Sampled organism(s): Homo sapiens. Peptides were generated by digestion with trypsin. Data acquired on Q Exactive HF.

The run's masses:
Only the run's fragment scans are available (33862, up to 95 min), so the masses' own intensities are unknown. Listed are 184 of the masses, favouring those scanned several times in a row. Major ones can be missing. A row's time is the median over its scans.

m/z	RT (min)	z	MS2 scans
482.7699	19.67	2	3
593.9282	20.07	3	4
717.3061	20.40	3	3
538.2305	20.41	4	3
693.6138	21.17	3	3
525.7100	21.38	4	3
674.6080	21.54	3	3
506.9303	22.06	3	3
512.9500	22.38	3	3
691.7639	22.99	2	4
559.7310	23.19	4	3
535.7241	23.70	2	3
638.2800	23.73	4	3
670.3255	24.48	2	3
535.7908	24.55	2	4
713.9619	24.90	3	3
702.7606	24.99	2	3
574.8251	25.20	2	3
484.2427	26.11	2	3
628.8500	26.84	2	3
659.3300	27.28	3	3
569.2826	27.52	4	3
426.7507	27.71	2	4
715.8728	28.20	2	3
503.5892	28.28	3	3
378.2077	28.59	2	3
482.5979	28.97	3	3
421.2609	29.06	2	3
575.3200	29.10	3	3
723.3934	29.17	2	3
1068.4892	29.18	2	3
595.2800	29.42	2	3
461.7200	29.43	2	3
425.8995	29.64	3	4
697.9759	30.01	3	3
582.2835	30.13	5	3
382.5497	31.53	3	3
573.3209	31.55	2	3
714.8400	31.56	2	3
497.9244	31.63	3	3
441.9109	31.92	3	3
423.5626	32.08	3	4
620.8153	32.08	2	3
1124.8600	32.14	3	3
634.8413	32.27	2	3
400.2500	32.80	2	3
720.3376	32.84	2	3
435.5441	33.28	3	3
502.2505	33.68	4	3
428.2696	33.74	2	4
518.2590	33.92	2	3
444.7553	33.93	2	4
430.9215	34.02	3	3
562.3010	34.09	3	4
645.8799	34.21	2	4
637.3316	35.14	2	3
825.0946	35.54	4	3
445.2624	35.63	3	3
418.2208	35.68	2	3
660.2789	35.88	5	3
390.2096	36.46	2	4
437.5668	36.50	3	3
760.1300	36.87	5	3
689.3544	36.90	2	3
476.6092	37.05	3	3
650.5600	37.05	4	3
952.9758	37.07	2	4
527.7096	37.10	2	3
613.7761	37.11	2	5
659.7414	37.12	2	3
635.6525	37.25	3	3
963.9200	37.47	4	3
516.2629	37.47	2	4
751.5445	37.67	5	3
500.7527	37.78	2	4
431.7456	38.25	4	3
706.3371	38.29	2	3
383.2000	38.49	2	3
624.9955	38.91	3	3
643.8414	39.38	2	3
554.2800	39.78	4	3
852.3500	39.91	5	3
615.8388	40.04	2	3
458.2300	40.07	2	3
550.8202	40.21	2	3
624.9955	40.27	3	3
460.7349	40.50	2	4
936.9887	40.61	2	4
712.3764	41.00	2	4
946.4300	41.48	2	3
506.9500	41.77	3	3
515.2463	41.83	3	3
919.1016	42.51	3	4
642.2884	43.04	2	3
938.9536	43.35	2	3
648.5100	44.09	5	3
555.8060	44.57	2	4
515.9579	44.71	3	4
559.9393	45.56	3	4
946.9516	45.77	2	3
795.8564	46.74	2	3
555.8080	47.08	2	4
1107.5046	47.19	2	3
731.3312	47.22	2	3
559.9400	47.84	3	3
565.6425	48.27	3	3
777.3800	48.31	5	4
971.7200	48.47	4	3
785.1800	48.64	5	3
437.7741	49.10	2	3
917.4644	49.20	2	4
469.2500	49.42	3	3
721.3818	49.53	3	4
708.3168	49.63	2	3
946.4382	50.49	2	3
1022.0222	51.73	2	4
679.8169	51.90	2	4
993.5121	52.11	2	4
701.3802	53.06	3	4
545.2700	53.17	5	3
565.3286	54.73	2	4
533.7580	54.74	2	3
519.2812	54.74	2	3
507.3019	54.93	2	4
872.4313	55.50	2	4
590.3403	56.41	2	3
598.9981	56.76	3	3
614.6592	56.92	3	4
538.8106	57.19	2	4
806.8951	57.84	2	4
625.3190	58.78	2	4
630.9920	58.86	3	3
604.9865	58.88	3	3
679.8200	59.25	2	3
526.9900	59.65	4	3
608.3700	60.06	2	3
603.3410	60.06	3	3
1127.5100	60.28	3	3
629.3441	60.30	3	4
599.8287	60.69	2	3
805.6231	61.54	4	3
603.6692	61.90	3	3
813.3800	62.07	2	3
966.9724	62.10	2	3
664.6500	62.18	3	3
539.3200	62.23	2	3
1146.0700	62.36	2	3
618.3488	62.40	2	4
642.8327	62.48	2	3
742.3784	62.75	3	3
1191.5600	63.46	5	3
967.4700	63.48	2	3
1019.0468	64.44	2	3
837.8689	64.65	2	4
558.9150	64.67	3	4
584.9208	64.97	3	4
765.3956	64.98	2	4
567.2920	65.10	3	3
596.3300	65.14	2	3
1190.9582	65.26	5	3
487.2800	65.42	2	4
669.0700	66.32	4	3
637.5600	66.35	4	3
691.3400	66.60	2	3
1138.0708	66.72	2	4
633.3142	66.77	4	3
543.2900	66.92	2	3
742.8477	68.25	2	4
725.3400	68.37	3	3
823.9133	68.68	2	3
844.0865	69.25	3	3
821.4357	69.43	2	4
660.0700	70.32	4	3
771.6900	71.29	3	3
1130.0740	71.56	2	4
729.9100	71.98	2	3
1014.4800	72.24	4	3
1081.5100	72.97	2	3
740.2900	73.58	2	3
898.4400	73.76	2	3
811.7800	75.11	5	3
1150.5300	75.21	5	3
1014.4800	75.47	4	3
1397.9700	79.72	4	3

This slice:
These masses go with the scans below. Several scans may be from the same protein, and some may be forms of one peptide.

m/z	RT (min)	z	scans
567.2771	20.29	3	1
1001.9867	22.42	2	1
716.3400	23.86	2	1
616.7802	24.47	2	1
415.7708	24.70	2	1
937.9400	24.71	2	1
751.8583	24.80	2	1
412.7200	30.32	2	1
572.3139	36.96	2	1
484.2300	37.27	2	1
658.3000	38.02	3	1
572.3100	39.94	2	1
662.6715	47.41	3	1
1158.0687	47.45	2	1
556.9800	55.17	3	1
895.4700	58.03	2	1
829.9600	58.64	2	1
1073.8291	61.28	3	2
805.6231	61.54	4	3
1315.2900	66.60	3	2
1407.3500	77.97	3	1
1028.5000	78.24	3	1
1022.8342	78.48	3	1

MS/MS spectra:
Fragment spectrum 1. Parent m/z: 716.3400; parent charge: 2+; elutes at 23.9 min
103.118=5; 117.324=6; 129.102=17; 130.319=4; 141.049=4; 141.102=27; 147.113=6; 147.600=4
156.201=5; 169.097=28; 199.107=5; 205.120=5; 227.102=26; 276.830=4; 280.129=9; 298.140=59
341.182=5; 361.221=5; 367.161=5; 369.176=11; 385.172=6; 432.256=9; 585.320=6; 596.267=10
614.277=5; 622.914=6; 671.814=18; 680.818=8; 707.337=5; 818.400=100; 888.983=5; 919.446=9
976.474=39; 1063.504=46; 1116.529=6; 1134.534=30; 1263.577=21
Ion assignments:
361.221 y(3) +VSR
432.256 y(4) +A
818.400 y(8)
919.446 y(9) +T
976.474 y(10) +G
1063.504 y(11) +S
1134.534 y(12) +A
1263.577 y(13) +E
680.818 y(14)^2 +P
169.097 b(2) +AP
298.140 b(3) +E
369.176 b(4) +A
614.277 b(7) +SGT
1116.529 y(12)-H2O
671.814 y(14)-H2O^2
280.129 b(3)-H2O
596.267 b(7)-H2O
141.102 a(2)
341.182 a(4)
707.337 precursor-H2O^2
199.107 internal-TP
227.102 internal-PE
385.172 internal-PEAS
Top candidate: APEASGTPSSDAVSR
Assignment confidence: 99%

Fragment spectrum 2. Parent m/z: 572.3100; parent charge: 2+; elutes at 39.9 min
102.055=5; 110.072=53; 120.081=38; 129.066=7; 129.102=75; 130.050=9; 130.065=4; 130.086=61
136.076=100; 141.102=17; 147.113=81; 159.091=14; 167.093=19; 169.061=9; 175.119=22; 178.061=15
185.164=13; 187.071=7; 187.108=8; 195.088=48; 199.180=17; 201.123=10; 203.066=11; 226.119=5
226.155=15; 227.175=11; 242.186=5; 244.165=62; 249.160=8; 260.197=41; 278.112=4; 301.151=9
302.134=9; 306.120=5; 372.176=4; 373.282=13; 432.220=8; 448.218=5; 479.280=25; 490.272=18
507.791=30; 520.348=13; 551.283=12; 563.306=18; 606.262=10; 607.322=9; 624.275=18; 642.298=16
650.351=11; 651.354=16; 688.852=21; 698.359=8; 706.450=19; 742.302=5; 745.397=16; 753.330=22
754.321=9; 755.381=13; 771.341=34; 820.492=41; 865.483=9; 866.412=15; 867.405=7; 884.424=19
Ion assignments:
147.113 y(1) +K
260.197 y(2) +I
373.282 y(3) +L
520.348 y(4) +F
706.450 y(6) +SV
820.492 y(7) +N
479.280 y(8)^2 +H
507.791 y(9)^2 +G
187.071 b(2) +Q[Deamidated]G
624.275 b(6)
771.341 b(7) +F
884.424 b(8) +L
129.102 y(1)-H2O
130.086 y(1)-NH3
242.186 y(2)-H2O
169.061 b(2)-H2O
306.120 b(3)-H2O
606.262 b(6)-H2O
753.330 b(7)-H2O
754.321 b(7)-NH3
866.412 b(8)-H2O
867.405 b(8)-NH3
102.055 a(1)
563.306 precursor-H2O^2
167.093 internal-GH-CO
187.108 internal-SV
195.088 internal-GH
199.180 internal-LI-CO
227.175 internal-LI
301.151 internal-NSV
448.218 internal-NSVF
110.072 imm H
120.081 imm F
Top candidate: Q[Deamidated]GHNSVFLIK
Assignment confidence: 98%

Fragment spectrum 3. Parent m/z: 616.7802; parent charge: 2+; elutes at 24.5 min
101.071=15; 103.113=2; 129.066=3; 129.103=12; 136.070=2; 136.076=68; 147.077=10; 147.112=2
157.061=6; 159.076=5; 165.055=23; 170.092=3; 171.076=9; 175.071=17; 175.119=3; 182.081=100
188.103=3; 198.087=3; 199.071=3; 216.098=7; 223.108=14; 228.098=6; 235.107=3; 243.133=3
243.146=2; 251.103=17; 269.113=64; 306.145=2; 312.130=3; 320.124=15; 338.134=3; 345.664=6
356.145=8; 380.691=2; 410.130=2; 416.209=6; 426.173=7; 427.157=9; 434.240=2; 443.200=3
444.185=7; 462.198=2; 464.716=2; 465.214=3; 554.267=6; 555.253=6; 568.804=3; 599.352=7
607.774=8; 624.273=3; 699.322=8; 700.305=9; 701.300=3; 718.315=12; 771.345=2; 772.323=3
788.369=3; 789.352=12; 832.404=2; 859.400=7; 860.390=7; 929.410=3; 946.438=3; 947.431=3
Ion assignments:
182.081 y(1) +Y
269.113 y(2) +S
356.145 y(3) +S
216.098 b(2) +QS
444.185 b(4) +NN
251.103 y(2)-H2O
338.134 y(3)-H2O
198.087 b(2)-H2O
199.071 b(2)-NH3
312.130 b(3)-H2O
426.173 b(4)-H2O
427.157 b(4)-NH3
554.267 b(5)-H2O
555.253 b(5)-NH3
718.315 b(6)-NH3
788.369 b(7)-H2O
789.352 b(7)-NH3
859.400 b(8)-H2O
860.390 b(8)-NH3
946.438 b(9)-H2O
101.071 a(1)
188.103 a(2)
607.774 precursor-H2O^2
147.077 internal-SS-CO
157.061 internal-SS-H2O
159.076 internal-AS
175.071 internal-SS
235.107 internal-YA
243.146 internal-NK
306.145 internal-YAA
434.240 internal-KYAA
136.076 imm Y
Top candidate: QSNNKYAASSY
Assignment confidence: 99%

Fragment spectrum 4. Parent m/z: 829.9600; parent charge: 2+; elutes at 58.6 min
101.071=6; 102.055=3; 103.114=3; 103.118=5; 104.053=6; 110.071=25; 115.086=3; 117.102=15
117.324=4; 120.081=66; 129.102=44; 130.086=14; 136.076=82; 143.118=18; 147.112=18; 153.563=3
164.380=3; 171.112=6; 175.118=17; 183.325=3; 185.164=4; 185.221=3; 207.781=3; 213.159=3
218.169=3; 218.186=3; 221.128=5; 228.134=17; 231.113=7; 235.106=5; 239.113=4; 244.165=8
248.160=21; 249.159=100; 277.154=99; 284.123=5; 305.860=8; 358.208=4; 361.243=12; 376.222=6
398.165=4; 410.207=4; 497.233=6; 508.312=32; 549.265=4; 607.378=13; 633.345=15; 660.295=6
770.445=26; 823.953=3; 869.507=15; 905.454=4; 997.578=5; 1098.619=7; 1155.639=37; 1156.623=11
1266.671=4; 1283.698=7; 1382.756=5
Ion assignments:
147.112 y(1) +K
248.160 y(2) +T
361.243 y(3) +L
508.312 y(4) +F
607.378 y(5) +V
770.445 y(6) +Y
869.507 y(7) +V
997.578 y(8) +Q
1098.619 y(9) +T
1155.639 y(10) +G
1283.698 y(11) +Q
1382.756 y(12) +V
277.154 b(2) +YL
376.222 b(3) +V
129.102 y(1)-H2O
130.086 y(1)-NH3
1266.671 y(11)-NH3
633.345 y(11)-H2O^2
358.208 b(3)-H2O
249.159 a(2)
185.164 internal-LV-CO
213.159 internal-LV
228.134 internal-VQ
410.207 internal-YVF
101.071 imm Q
120.081 imm F
136.076 imm Y
Top candidate: YLVQGTQVYVFLTK
Assignment confidence: 99%

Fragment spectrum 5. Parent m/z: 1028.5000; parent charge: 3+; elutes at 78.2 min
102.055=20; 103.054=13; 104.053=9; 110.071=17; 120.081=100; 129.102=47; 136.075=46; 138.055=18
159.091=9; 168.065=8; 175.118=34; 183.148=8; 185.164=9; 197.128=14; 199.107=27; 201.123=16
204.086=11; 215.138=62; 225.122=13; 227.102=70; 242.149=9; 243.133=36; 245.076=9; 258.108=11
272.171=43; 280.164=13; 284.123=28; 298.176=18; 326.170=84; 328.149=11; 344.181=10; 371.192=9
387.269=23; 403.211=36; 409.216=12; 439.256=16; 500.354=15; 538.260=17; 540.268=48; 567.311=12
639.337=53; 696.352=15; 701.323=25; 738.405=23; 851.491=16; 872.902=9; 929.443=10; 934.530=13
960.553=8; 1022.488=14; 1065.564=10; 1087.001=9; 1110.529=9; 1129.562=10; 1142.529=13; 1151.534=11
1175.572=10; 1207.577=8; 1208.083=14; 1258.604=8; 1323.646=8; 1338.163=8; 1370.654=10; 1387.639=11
Ion assignments:
175.118 y(1) +R
272.171 y(2) +P
403.211 y(3) +M
540.268 y(4) +H
639.337 y(5) +V
738.405 y(6) +V
851.491 y(7) +L
1129.562 y(9) +MM[Oxidation]
1258.604 y(10) +E
1387.639 y(11) +E
872.902 y(14)^2 +DEL
929.443 y(15)^2 +L
1022.488 y(16)^2 +W
1087.001 y(17)^2 +E
1151.534 y(18)^2 +Q[Deamidated]
1208.083 y(19)^2 +L
1370.654 y(22)^2 +PEV
243.133 b(2) +EL
344.181 b(3) +T
934.530 y(8)-CH4SO
1065.564 y(9)-CH4SO
1323.646 y(11)-CH4SO
1142.529 y(18)-H2O^2
225.122 b(2)-H2O
326.170 b(3)-H2O
102.055 a(1)
215.138 a(2)
199.107 internal-TP
227.102 internal-PE
245.076 internal-DE
328.149 internal-TPE
439.256 internal-PEVL
104.053 imm M
110.071 imm H
159.091 imm W
Top candidate: ELTPEVLQ[Deamidated]EWLDELEEMM[Oxidation]LVVHMPR
Assignment confidence: 45%
Competing matches: ELTPEVLQ[Deamidated]EWLDELEEM[Oxidation]MLVVHMPR, 35%; ELTPEVLQEWLDELEEMM[Oxidation]LVVHMPR isolated at M+1, 15%

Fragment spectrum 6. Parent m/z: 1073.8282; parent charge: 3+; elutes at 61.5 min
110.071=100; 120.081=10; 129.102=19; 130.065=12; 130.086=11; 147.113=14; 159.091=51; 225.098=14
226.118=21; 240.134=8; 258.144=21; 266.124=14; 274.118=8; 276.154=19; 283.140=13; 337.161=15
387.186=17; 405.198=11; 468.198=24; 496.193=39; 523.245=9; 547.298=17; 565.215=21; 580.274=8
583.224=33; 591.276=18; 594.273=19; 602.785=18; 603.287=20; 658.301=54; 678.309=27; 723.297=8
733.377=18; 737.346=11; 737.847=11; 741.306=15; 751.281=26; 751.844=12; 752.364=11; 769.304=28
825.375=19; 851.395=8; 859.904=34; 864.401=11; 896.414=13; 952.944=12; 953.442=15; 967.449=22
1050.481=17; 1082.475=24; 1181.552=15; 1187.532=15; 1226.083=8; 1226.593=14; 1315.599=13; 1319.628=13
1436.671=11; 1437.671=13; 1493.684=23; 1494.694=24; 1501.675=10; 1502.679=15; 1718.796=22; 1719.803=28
Ion assignments:
147.113 y(1) +K
276.154 y(2) +E
405.198 y(3) +E
591.276 y(4) +W
678.309 y(5) +S
825.375 y(6) +F
896.414 y(7) +A
967.449 y(8) +A
1082.475 y(9) +D
1181.552 y(10) +V
1436.671 y(13) +PSA
1493.684 y(14) +G
1718.796 y(16) +PQ
859.904 y(16)^2
952.944 y(17)^2 +W
1226.083 y(22)^2
496.193 b(4)
583.224 b(5) +S
769.304 b(6) +W
1050.481 b(9) +PIA
1187.532 b(10) +H
594.273 b(10)^2
1315.599 b(11) +Q
658.301 b(11)^2
1501.675 b(12) +W
129.102 y(1)-H2O
130.086 y(1)-NH3
258.144 y(2)-H2O
387.186 y(3)-H2O
851.395 y(16)-NH3^2
565.215 b(5)-H2O
468.198 a(4)
741.306 a(6)
225.098 internal-HS
226.118 internal-PQ
266.124 internal-HQ
274.118 internal-SW
283.140 internal-PQG
337.161 internal-AHQ
523.245 internal-AHQW
547.298 internal-PIAHQ
733.377 internal-PIAHQW
110.071 imm H
120.081 imm F
159.091 imm W
953.442 y(17)^2 iso1
1226.593 y(22)^2 iso1
1437.671 y(13) iso1
1494.694 y(14) iso1
1502.679 b(12) iso1
1719.803 y(16) iso1
Top candidate: DGWHSWPIAHQWPQGPSAVDAAFSWEEK
Assignment confidence: 99%

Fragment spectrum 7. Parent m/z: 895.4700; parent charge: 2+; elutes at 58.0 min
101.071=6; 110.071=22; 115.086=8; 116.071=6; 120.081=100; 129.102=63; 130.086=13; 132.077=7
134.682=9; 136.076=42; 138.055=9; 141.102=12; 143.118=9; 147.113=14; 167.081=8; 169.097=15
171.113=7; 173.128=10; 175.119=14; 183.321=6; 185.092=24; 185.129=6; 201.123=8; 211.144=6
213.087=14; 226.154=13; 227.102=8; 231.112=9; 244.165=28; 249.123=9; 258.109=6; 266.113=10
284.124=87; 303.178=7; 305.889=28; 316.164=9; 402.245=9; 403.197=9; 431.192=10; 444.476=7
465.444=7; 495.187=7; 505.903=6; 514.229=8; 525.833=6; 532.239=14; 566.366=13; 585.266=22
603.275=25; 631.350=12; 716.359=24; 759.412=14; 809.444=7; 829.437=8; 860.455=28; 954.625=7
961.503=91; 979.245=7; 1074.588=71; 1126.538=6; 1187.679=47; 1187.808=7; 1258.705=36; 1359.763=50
Ion assignments:
175.119 y(1) +R
303.178 y(2) +Q
402.245 y(3) +V
631.350 y(5) +TQ
759.412 y(6) +Q
860.455 y(7) +T
961.503 y(8) +T
1074.588 y(9) +L
1187.679 y(10) +L
1258.705 y(11) +A
1359.763 y(12) +T
213.087 b(2) +DP
284.124 b(3) +A
431.192 b(4) +F
532.239 b(5) +T
603.275 b(6) +A
716.359 b(7) +L
829.437 b(8) +L
266.113 b(3)-H2O
514.229 b(5)-H2O
585.266 b(6)-H2O
185.092 a(2)
403.197 a(4)
141.102 internal-PA-CO
169.097 internal-PA
185.129 internal-AL
231.112 internal-FT-H2O
249.123 internal-FT
316.164 internal-PAF
101.071 imm Q
120.081 imm F
Top candidate: DPAFTALLTTQTQVQR
Assignment confidence: 90%

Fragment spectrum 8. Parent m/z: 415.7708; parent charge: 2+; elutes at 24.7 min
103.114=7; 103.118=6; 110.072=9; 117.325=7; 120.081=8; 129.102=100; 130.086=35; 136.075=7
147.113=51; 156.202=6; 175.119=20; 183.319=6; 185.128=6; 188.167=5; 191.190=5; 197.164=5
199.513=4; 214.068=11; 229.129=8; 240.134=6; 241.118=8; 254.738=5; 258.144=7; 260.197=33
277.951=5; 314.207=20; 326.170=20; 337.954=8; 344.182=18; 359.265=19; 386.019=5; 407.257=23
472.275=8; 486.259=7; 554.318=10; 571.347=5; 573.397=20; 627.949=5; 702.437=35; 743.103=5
Ion assignments:
147.113 y(1) +K
260.197 y(2) +L
359.265 y(3) +V
573.397 y(5) +TI
702.437 y(6) +E
258.144 b(2) +KE
472.275 b(4) +TI
571.347 b(5) +V
129.102 y(1)-H2O
130.086 y(1)-NH3
240.134 b(2)-H2O
241.118 b(2)-NH3
554.318 b(5)-NH3
407.257 precursor-NH3^2
314.207 internal-TIV
326.170 internal-ETI-H2O
344.182 internal-ETI
Top candidate: KETIVLK
Assignment confidence: 99%

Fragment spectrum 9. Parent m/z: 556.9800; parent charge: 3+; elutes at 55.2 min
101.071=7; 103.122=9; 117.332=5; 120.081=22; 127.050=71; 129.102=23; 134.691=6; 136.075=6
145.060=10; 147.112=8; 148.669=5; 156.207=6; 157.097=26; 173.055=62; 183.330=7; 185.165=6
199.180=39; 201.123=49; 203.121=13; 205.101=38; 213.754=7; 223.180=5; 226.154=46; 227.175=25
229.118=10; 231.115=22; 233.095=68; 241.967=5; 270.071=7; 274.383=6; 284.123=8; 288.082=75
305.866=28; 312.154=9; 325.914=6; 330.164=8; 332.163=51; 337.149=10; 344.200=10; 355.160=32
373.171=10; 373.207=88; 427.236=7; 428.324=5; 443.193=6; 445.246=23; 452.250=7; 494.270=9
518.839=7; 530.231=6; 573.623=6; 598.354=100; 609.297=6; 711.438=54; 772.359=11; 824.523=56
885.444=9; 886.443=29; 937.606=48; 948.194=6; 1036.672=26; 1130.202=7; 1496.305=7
Ion assignments:
147.112 y(1) +K
373.207 y(3) +PE
598.354 y(5) +PK
711.438 y(6) +L
824.523 y(7) +I
937.606 y(8) +L
1036.672 y(9) +V
518.839 y(9)^2
173.055 b(2) +GD
288.082 b(3) +D
129.102 y(1)-H2O
270.071 b(3)-H2O
145.060 a(2)
312.154 internal-DIT-H2O
330.164 internal-DIT
332.163 internal-TMV
344.200 internal-MVL
445.246 internal-ITMV
452.250 internal-PKPE
Top candidate: GDDITMVLILPKPEK
Assignment confidence: 99%

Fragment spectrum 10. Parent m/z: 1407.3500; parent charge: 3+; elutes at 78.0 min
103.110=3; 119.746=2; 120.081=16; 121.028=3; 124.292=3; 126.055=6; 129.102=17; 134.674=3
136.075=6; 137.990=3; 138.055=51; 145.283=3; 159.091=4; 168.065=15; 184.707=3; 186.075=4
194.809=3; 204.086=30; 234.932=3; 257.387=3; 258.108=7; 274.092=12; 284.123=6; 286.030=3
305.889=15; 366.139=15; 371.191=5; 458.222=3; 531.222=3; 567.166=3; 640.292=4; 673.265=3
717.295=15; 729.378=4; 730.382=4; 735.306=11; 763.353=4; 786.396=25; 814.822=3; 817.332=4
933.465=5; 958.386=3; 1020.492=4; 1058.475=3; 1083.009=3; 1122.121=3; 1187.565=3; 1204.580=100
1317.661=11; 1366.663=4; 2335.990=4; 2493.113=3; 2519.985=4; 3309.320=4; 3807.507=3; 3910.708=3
Ion assignments:
729.378 y(6)
786.396 y(7) +G
933.465 y(8) +F
1020.492 y(9) +S
1204.580 y(11) +PS
1317.661 y(12) +L
735.306 b(6)
129.102 y(1)-H2O
531.222 b(5)-H2O
717.295 b(6)-H2O
258.108 internal-QE
284.123 internal-GPE
371.191 internal-QEL
458.222 internal-TVQE
120.081 imm F
136.075 imm Y
159.091 imm W
730.382 y(6) iso1
Top candidate: EFGTNWPVYMTKPDGTYIVMTVQELLPSSFGPEDLQK isolated at M+2
Assignment confidence: 50%
Competing matches: EFGTNWPVYMTKPDGTYIVMTVQ[Deamidated]ELLPSSFGPEDLQK isolated at M+1, 10%

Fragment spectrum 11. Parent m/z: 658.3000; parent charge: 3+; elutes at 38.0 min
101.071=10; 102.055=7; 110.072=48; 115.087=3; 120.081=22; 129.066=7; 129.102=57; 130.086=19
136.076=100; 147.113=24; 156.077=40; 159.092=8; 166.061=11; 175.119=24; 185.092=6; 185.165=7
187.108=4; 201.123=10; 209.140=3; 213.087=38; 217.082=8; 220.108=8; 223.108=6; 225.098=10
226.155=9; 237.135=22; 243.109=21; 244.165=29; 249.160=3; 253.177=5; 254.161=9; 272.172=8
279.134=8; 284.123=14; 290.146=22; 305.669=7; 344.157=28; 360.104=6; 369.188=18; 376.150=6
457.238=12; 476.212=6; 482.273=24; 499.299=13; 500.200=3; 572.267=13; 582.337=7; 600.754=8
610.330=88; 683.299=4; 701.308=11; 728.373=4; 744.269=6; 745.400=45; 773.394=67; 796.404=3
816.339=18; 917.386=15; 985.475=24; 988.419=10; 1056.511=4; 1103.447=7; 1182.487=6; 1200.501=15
Ion assignments:
156.077 y(1) +H
243.109 y(2) +S
344.157 y(3) +T
457.238 y(4) +I
572.267 y(5) +D
701.308 y(6) +E
816.339 y(7) +D
917.386 y(8) +T
988.419 y(9) +A
1103.447 y(10) +D
1200.501 y(11) +P
600.754 y(11)^2
254.161 b(2) +RP
369.188 b(3) +D
482.273 b(4) +I
610.330 b(5) +Q
305.669 b(5)^2
773.394 b(6) +Y
985.475 b(8) +PD
1056.511 b(9) +A
225.098 y(2)-H2O
683.299 y(6)-H2O
1182.487 y(11)-H2O
237.135 b(2)-NH3
582.337 a(5)
745.400 a(6)
185.092 internal-PD-CO
213.087 internal-PD
217.082 internal-TD
284.123 internal-PDA
360.104 internal-DED
376.150 internal-YPD
500.200 internal-PDATD
101.071 imm Q
102.055 imm E
110.072 imm H
136.076 imm Y
Top candidate: RPDIQYPDATDEDITSH
Assignment confidence: 99%

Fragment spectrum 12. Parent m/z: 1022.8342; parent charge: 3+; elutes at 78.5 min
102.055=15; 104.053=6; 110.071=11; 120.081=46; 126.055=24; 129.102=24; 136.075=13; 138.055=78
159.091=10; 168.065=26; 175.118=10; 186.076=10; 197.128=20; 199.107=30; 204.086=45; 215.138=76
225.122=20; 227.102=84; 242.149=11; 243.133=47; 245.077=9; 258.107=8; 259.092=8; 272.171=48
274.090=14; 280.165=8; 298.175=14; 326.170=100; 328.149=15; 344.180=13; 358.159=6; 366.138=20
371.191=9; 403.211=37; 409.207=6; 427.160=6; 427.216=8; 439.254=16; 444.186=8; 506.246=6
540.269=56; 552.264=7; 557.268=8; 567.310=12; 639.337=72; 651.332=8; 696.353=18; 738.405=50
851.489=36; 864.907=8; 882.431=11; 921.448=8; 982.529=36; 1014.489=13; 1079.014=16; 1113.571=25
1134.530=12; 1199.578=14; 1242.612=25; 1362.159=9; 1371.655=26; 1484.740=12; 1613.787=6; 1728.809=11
Ion assignments:
175.118 y(1) +R
272.171 y(2) +P
403.211 y(3) +M
540.269 y(4) +H
639.337 y(5) +V
738.405 y(6) +V
851.489 y(7) +L
982.529 y(8) +M
1113.571 y(9) +M
1242.612 y(10) +E
1371.655 y(11) +E
1484.740 y(12) +L
1613.787 y(13) +E
1728.809 y(14) +D
864.907 y(14)^2
921.448 y(15)^2 +L
1014.489 y(16)^2 +W
1079.014 y(17)^2 +E
1199.578 y(19)^2 +LQ
1362.159 y(22)^2 +PEV
243.133 b(2) +EL
344.180 b(3) +T
1134.530 y(18)-NH3^2
225.122 b(2)-H2O
326.170 b(3)-H2O
552.264 b(5)-H2O
651.332 b(6)-H2O
102.055 a(1)
215.138 a(2)
199.107 internal-TP
227.102 internal-PE
242.149 internal-LQ
245.077 internal-DE
258.107 internal-QE
259.092 internal-EE
328.149 internal-TPE
358.159 internal-LDE
371.191 internal-LQE
427.216 internal-TPEV
439.254 internal-PEVL
444.186 internal-QEW
557.268 internal-LQEW
567.310 internal-PEVLQ
696.353 internal-PEVLQE
104.053 imm M
110.071 imm H
159.091 imm W
Top candidate: ELTPEVLQEWLDELEEMMLVVHMPR
Assignment confidence: 99%

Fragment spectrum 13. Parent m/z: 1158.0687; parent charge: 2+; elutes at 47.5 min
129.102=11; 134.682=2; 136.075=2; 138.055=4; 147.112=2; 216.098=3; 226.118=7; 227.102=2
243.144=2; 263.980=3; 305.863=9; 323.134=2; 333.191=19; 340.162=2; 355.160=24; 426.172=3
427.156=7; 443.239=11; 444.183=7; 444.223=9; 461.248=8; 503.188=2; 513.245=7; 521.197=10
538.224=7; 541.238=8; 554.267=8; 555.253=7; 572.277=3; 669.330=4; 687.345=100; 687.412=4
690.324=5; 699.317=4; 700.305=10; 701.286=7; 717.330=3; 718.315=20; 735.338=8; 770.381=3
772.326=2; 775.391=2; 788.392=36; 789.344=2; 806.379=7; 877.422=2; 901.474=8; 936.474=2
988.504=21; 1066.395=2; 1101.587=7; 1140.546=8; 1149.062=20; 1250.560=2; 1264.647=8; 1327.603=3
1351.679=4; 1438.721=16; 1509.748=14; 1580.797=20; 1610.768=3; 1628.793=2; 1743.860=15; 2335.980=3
Compared with scan 3, the neutral mass is about 1082.58 Da heavier. The peaks in common include that scan's b(2) and b(4). Moved by the same mass: that scan's y(1) to 1264.647 (y(10) here), y(2) to 1351.679 (y(11) here), y(3) to 1438.721 (y(12) here).
Ion assignments:
147.112 y(1) +K
333.191 y(2) +W
461.248 y(3) +Q
687.345 y(5) +PE
788.392 y(6) +T
901.474 y(7) +L
988.504 y(8) +S
1101.587 y(9) +L
1264.647 y(10) +Y
1351.679 y(11) +S
1438.721 y(12) +S
1509.748 y(13) +A
1580.797 y(14) +A
1743.860 y(15) +Y
936.474 y(16)^2 +K
216.098 b(2) +QS
444.183 b(4) +NN
572.277 b(5) +K
735.338 b(6) +Y
806.379 b(7) +A
877.422 b(8) +A
1327.603 b(12)
1628.793 b(15) +SLT
129.102 y(1)-H2O
443.239 y(3)-H2O
444.223 y(3)-NH3
669.330 y(5)-H2O
770.381 y(6)-H2O
426.172 b(4)-H2O
427.156 b(4)-NH3
554.267 b(5)-H2O
555.253 b(5)-NH3
717.330 b(6)-H2O
718.315 b(6)-NH3
789.344 b(7)-NH3
699.317 b(13)-NH3^2
1610.768 b(15)-H2O
1149.062 precursor-H2O^2
227.102 internal-PE
243.144 internal-NK
355.160 internal-PEQ
541.238 internal-PEQW
136.075 imm Y
Top candidate: QSNNKYAASSYLSLTPEQWK
Assignment confidence: 99%

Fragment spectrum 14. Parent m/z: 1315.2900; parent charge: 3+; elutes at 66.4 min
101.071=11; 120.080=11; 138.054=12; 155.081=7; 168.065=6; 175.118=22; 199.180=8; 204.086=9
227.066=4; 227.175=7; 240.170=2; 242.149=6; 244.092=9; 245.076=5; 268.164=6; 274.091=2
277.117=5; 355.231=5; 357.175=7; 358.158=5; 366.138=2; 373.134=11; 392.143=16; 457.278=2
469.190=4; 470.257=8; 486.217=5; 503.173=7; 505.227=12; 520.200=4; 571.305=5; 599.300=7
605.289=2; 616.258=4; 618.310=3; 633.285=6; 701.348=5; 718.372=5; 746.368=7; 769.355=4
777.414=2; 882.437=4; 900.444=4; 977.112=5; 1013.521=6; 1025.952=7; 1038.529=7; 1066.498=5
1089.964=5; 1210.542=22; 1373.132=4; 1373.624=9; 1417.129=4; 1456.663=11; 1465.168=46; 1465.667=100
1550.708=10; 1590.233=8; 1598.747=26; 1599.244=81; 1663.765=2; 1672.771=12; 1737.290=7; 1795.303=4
Ion assignments:
175.118 y(1) +R
769.355 y(6)
882.437 y(7) +L
1038.529 y(9) +GV
1795.303 y(33)^2
227.175 b(2) +LL
355.231 b(3) +Q
470.257 b(4) +D
599.300 b(5) +E
746.368 b(6) +F
900.444 b(8) +PG
1013.521 b(9) +I
199.180 a(2)
571.305 a(5)
718.372 a(6)
101.071 imm Q
120.080 imm F
Top candidate: LLQDEFPGIPSPLDAAVECHRGECQAEGVLFFQGDR
Assignment confidence: 90%

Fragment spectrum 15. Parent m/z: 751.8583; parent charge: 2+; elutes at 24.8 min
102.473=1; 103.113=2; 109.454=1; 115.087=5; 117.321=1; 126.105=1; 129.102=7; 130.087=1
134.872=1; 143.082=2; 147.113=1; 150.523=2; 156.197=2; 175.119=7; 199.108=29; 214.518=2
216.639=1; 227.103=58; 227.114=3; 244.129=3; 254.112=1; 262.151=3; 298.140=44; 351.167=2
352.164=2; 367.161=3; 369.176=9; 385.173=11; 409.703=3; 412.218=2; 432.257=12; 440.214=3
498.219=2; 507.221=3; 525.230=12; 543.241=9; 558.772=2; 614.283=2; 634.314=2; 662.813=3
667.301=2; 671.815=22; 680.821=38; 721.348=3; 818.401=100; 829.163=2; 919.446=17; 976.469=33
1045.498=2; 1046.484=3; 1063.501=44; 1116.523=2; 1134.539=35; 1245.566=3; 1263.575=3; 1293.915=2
Compared with scan 1, this peptide measures about 71.04 Da heavier. The peaks in common include scan 1's y(4), y(8), y(9), y(10), y(11), y(12), y(13) and y(14)^2. Shifted by that mass: scan 1's b(3) to 369.176 (b(4) here), b(4) to 440.214 (b(5) here).
Ion assignments:
175.119 y(1) +R
262.151 y(2) +S
432.257 y(4) +AV
634.314 y(6) +SD
721.348 y(7) +S
818.401 y(8) +P
409.703 y(8)^2
919.446 y(9) +T
976.469 y(10) +G
1063.501 y(11) +S
1134.539 y(12) +A
1263.575 y(13) +E
680.821 y(14)^2 +P
143.082 b(2) +AA
369.176 b(4) +PE
440.214 b(5) +A
1045.498 y(11)-H2O
1046.484 y(11)-NH3
1116.523 y(12)-H2O
558.772 y(12)-H2O^2
1245.566 y(13)-H2O
671.815 y(14)-H2O^2
351.167 b(4)-H2O
667.301 b(8)-H2O
115.087 a(2)
412.218 a(5)
199.108 internal-TP
227.103 internal-PE
298.140 internal-APE
385.173 internal-PEAS
543.241 internal-PEASGT
Top candidate: AAPEASGTPSSDAVSR
Assignment confidence: 99%

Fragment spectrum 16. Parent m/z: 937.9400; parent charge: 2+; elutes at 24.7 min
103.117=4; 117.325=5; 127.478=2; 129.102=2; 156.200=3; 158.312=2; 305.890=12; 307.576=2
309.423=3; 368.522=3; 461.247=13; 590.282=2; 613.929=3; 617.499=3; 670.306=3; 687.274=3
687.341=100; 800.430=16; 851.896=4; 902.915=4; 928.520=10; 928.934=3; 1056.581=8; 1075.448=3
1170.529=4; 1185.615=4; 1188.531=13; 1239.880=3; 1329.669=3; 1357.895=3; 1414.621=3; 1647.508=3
Ion assignments:
461.247 y(4)
590.282 y(5) +E
687.341 y(6) +P
800.430 y(7) +I
928.520 y(8) +K
1056.581 y(9) +Q
1185.615 y(10) +E
1329.669 y(12) +GS
851.896 y(15)^2 +EDE
1075.448 b(10)
1188.531 b(11) +I
1414.621 b(13) +PE
670.306 y(6)-NH3
1170.529 b(11)-H2O
928.934 precursor-H2O^2
Top candidate: ATEDEGSEQKIPEATNR
Assignment confidence: 99%

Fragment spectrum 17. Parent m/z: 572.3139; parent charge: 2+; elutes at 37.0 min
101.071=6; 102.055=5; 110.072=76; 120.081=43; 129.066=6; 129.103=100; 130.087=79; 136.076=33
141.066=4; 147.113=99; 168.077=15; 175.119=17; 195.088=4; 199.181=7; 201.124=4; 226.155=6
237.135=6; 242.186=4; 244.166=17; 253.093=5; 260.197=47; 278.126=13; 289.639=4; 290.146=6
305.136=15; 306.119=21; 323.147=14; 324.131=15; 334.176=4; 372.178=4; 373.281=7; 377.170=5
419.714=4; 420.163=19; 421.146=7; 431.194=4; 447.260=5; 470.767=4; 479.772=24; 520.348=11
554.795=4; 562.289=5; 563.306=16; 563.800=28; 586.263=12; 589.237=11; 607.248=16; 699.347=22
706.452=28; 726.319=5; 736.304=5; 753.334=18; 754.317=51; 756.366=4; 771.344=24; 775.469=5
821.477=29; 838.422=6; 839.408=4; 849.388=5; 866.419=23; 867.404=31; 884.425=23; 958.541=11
Same precursor as scan 2, but 3 min earlier. A modification may sit on another residue here, which would move the fragments between the two sites. The peaks in common include scan 2's b(7), b(8), y(1), y(2), y(3), y(4) and y(6).
Ion assignments:
147.113 y(1) +K
260.197 y(2) +I
373.281 y(3) +L
520.348 y(4) +F
706.452 y(6) +SV
821.477 y(7) +N[Deamidated]
958.541 y(8) +H
479.772 y(8)^2
323.147 b(3) +QGH
771.344 b(7)
884.425 b(8) +L
129.103 y(1)-H2O
130.087 y(1)-NH3
242.186 y(2)-H2O
470.767 y(8)-H2O^2
168.077 b(2)-H2O
305.136 b(3)-H2O
306.119 b(3)-NH3
420.163 b(4)-H2O
421.146 b(4)-NH3
607.248 b(6)-NH3
753.334 b(7)-H2O
754.317 b(7)-NH3
377.170 b(7)-H2O^2
866.419 b(8)-H2O
867.404 b(8)-NH3
101.071 a(1)
563.306 precursor-H2O^2
563.800 precursor-NH3^2
195.088 internal-GH
253.093 internal-HN[Deamidated]
334.176 internal-SVF
447.260 internal-SVFL
110.072 imm H
120.081 imm F
Top candidate: QGHN[Deamidated]SVFLIK
Assignment confidence: 99%

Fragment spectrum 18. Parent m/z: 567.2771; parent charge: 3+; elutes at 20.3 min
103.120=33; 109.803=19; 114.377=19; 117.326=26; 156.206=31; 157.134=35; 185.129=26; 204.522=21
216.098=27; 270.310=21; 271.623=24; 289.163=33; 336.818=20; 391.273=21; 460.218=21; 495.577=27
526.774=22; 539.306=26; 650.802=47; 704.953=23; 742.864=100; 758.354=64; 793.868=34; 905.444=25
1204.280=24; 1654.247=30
Ion assignments:
289.163 y(3) +GGR
539.306 y(5) +LH
650.802 y(12)^2
758.354 y(14)^2 +SQ
793.868 y(15)^2 +A
185.129 b(2) +LA
157.134 a(2)
Top candidate: LASQACRTNP[+15.9949]CLHGGR
Assignment confidence: 35%

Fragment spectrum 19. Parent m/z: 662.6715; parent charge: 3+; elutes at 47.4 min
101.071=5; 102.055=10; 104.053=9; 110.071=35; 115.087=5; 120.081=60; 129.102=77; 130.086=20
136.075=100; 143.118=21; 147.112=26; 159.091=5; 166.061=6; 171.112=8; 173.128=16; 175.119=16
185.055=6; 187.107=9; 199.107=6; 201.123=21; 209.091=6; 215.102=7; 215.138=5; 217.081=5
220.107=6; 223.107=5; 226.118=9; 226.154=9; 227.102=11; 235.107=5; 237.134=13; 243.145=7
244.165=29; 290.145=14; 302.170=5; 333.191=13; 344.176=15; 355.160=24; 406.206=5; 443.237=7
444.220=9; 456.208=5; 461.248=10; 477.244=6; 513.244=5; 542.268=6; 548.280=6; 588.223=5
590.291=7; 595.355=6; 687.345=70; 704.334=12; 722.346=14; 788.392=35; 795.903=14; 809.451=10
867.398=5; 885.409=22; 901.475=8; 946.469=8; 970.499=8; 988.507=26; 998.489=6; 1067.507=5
Compared with scan 13, this peptide measures about 329.13 Da lighter. Recurring here: that scan's y(1), y(2), y(3), y(5), y(6), y(7) and y(8). Moved by the same mass: that scan's b(5) to 243.145 (b(2) here), b(6) to 406.206 (b(3) here), b(7) to 477.244 (b(4) here), b(8) to 548.280 (b(5) here), b(12) to 998.489 (b(9) here).
Ion assignments:
147.112 y(1) +K
333.191 y(2) +W
461.248 y(3) +Q
590.291 y(4) +E
687.345 y(5) +P
344.176 y(5)^2
788.392 y(6) +T
901.475 y(7) +L
988.507 y(8) +S
243.145 b(2) +NK
406.206 b(3) +Y
477.244 b(4) +A
548.280 b(5) +A
722.346 b(7) +SS
885.409 b(8) +Y
998.489 b(9) +L
129.102 y(1)-H2O
130.086 y(1)-NH3
443.237 y(3)-H2O
444.220 y(3)-NH3
970.499 y(8)-H2O
226.118 b(2)-NH3
704.334 b(7)-H2O
867.398 b(8)-H2O
1067.507 b(10)-H2O
171.112 internal-TP-CO
173.128 internal-LS-CO
199.107 internal-TP
201.123 internal-LS
209.091 internal-PE-H2O
215.138 internal-LT
227.102 internal-PE
235.107 internal-YA
302.170 internal-SLT
355.160 internal-PEQ
456.208 internal-TPEQ
101.071 imm Q
102.055 imm E
136.075 imm Y
159.091 imm W
Top candidate: NKYAASSYLSLTPEQWK
Assignment confidence: 99%

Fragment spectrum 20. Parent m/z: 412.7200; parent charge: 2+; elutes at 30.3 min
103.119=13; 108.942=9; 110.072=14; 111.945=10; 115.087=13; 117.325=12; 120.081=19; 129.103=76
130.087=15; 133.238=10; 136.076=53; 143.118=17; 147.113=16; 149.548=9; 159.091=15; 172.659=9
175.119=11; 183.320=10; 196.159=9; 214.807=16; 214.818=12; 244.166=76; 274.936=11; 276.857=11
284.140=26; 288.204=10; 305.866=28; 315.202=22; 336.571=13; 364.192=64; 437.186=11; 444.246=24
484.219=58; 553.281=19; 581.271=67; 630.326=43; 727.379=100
Ion assignments:
147.113 y(1) +K
244.166 y(2) +P
315.202 y(3) +A
444.246 y(4) +E
630.326 y(5) +W
727.379 y(6) +P
364.192 y(6)^2
581.271 b(5)
129.103 y(1)-H2O
130.087 y(1)-NH3
553.281 a(5)
284.140 internal-PW
484.219 internal-PWEA
159.091 imm W
Top candidate: PPWEAPK
Assignment confidence: 99%

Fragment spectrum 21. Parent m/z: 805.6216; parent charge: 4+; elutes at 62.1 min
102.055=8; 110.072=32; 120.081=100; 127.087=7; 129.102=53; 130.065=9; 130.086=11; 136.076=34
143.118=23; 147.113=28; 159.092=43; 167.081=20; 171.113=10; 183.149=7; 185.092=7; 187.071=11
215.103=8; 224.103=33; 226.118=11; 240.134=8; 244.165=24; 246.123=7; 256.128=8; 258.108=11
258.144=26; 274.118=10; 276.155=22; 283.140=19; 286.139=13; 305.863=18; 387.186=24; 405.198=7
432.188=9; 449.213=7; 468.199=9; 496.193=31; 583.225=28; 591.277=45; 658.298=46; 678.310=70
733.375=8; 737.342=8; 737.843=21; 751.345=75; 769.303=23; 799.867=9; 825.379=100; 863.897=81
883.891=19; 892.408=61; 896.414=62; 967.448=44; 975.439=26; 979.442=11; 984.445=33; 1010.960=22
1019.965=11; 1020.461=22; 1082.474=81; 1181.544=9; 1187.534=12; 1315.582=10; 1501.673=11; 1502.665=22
The same neutral mass as scan 6, in a different charge state. Shared peaks include that scan's y(3), y(4), y(5), y(6), y(7), y(8), y(9) and y(10).
Ion assignments:
147.113 y(1) +K
276.155 y(2) +E
405.198 y(3) +E
591.277 y(4) +W
678.310 y(5) +S
825.379 y(6) +F
896.414 y(7) +A
967.448 y(8) +A
1082.474 y(9) +D
1181.544 y(10) +V
496.193 b(4)
583.225 b(5) +S
769.303 b(6) +W
979.442 b(8) +PI
1187.534 b(10) +AH
1315.582 b(11) +Q
658.298 b(11)^2
1501.673 b(12) +W
751.345 b(12)^2
799.867 b(13)^2 +P
863.897 b(14)^2 +Q
892.408 b(15)^2 +G
984.445 b(17)^2 +PS
1019.965 b(18)^2 +A
129.102 y(1)-H2O
130.086 y(1)-NH3
258.144 y(2)-H2O
387.186 y(3)-H2O
883.891 b(15)-NH3^2
975.439 b(17)-H2O^2
1010.960 b(18)-H2O^2
468.199 a(4)
143.118 internal-AV-CO
167.081 internal-PS-H2O
171.113 internal-AV
185.092 internal-PS
187.071 internal-DA
215.103 internal-VD
226.118 internal-PQ
246.123 internal-SW-CO
256.128 internal-PSA
258.108 internal-DAA
274.118 internal-SW
283.140 internal-PQG
286.139 internal-AVD
733.375 internal-PIAHQW
102.055 imm E
110.072 imm H
120.081 imm F
159.092 imm W
1020.461 b(18)^2 iso1
Top candidate: DGWHSWPIAHQWPQGPSAVDAAFSWEEK
Assignment confidence: 99%

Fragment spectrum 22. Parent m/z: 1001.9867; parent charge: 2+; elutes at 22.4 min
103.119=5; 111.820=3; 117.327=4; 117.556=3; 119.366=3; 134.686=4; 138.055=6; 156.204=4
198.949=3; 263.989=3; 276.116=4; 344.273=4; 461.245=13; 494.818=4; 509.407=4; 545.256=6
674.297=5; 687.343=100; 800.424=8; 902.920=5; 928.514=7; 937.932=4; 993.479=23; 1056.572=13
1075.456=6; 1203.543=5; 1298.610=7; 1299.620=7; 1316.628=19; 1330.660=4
Against scan 16, this peptide measures about 128.09 Da heavier. Shared peaks include that scan's y(4), y(6), y(7), y(8) and y(9). Moved by the same mass: that scan's b(10) to 1203.543 (b(11) here), b(11) to 1316.628 (b(12) here).
Ion assignments:
461.245 y(4)
687.343 y(6) +PE
800.424 y(7) +I
928.514 y(8) +K
1056.572 y(9) +Q
937.932 y(17)^2
545.256 b(5)
674.297 b(6) +E
1075.456 b(10)
1203.543 b(11) +K
1316.628 b(12) +I
1298.610 b(12)-H2O
993.479 precursor-NH3^2
1299.620 b(12)-H2O iso1
Top candidate: KATEDEGSEQKIPEATNR
Assignment confidence: 90%

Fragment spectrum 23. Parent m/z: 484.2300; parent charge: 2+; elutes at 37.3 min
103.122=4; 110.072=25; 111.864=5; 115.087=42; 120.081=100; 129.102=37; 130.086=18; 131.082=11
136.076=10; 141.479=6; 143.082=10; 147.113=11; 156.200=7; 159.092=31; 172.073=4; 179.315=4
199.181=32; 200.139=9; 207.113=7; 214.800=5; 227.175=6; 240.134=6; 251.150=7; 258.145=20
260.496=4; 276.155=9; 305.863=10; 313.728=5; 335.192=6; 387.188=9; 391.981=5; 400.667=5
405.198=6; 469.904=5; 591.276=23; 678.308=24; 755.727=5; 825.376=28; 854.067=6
Relative to scan 21, the neutral mass is about 2252.01 Da lighter. Recurring here: scan 21's y(1), y(2), y(3), y(4), y(5) and y(6).
Ion assignments:
147.113 y(1) +K
276.155 y(2) +E
405.198 y(3) +E
591.276 y(4) +W
678.308 y(5) +S
825.376 y(6) +F
143.082 b(2) +AA
129.102 y(1)-H2O
130.086 y(1)-NH3
258.145 y(2)-H2O
387.188 y(3)-H2O
115.087 a(2)
120.081 imm F
159.092 imm W
Top candidate: AAFSWEEK
Assignment confidence: 99%

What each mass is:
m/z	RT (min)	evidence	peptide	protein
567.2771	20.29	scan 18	LASQACRTNP[+15.9949]CLHGGR (only a guess)	F12, if the peptide is right
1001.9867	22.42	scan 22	KATEDEGSEQKIPEATNR	SERPINC1
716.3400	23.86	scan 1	APEASGTPSSDAVSR	CORO1A
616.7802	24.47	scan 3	QSNNKYAASSY	Immunoglobulin lambda-1 light chain (P0DOX8) (or a close relative)
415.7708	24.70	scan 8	KETIVLK	ARHGDIB (or a close relative)
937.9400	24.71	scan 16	ATEDEGSEQKIPEATNR	SERPINC1
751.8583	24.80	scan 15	AAPEASGTPSSDAVSR	CORO1A
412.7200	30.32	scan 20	PPWEAPK	F12
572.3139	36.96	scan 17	QGHN[Deamidated]SVFLIK	HPX
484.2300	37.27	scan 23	AAFSWEEK	HPX
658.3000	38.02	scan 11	RPDIQYPDATDEDITSH	SPP1
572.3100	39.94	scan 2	Q[Deamidated]GHNSVFLIK	HPX
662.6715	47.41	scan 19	NKYAASSYLSLTPEQWK	Immunoglobulin lambda-1 light chain (P0DOX8) (or a close relative)
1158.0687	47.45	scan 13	QSNNKYAASSYLSLTPEQWK	Immunoglobulin lambda-1 light chain (P0DOX8) (or a close relative)
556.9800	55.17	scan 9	GDDITMVLILPKPEK	SERPINC1
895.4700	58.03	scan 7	DPAFTALLTTQTQVQR	CRISP3
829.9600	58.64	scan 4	YLVQGTQVYVFLTK	HPX
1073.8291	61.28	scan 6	DGWHSWPIAHQWPQGPSAVDAAFSWEEK	HPX
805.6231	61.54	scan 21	DGWHSWPIAHQWPQGPSAVDAAFSWEEK	HPX
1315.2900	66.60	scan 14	LLQDEFPGIPSPLDAAVECHRGECQAEGVLFFQGDR	HPX
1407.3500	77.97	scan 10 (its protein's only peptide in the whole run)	EFGTNWPVYMTKPDGTYIVMTVQELLPSSFGPEDLQK isolated at M+2 (uncertain)	CDA, if the peptide is right (rests on one peptide)
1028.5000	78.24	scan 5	ELTPEVLQ[Deamidated]EWLDELEEMM[Oxidation]LVVHMPR (modification uncertain)	SERPINC1
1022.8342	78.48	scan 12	ELTPEVLQEWLDELEEMMLVVHMPR	SERPINC1

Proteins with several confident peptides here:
- Scans 1 and 15: 2 peptides of Coronin-1A (CORO1A, P31146). These scans cover residues 417-432 of its 461 residues.
- Scans 2, 4, 6, 14, 17, 21 and 23: 5 peptides of Hemopexin (HPX, P02790). These scans cover residues 103-112, 131-166, 290-317 and 319-332 of its 462 residues.
- Scans 3, 13 and 19: 3 peptides of Immunoglobulin lambda-1 light chain (P0DOX8). These scans cover residues 171-190 of its 216 residues. Each could also come from a close relative.
- Scans 5, 9, 12, 16 and 22: 4 peptides of Antithrombin-III (SERPINC1, P01008). These scans cover residues 61-78, 308-322 and 330-354 of its 464 residues.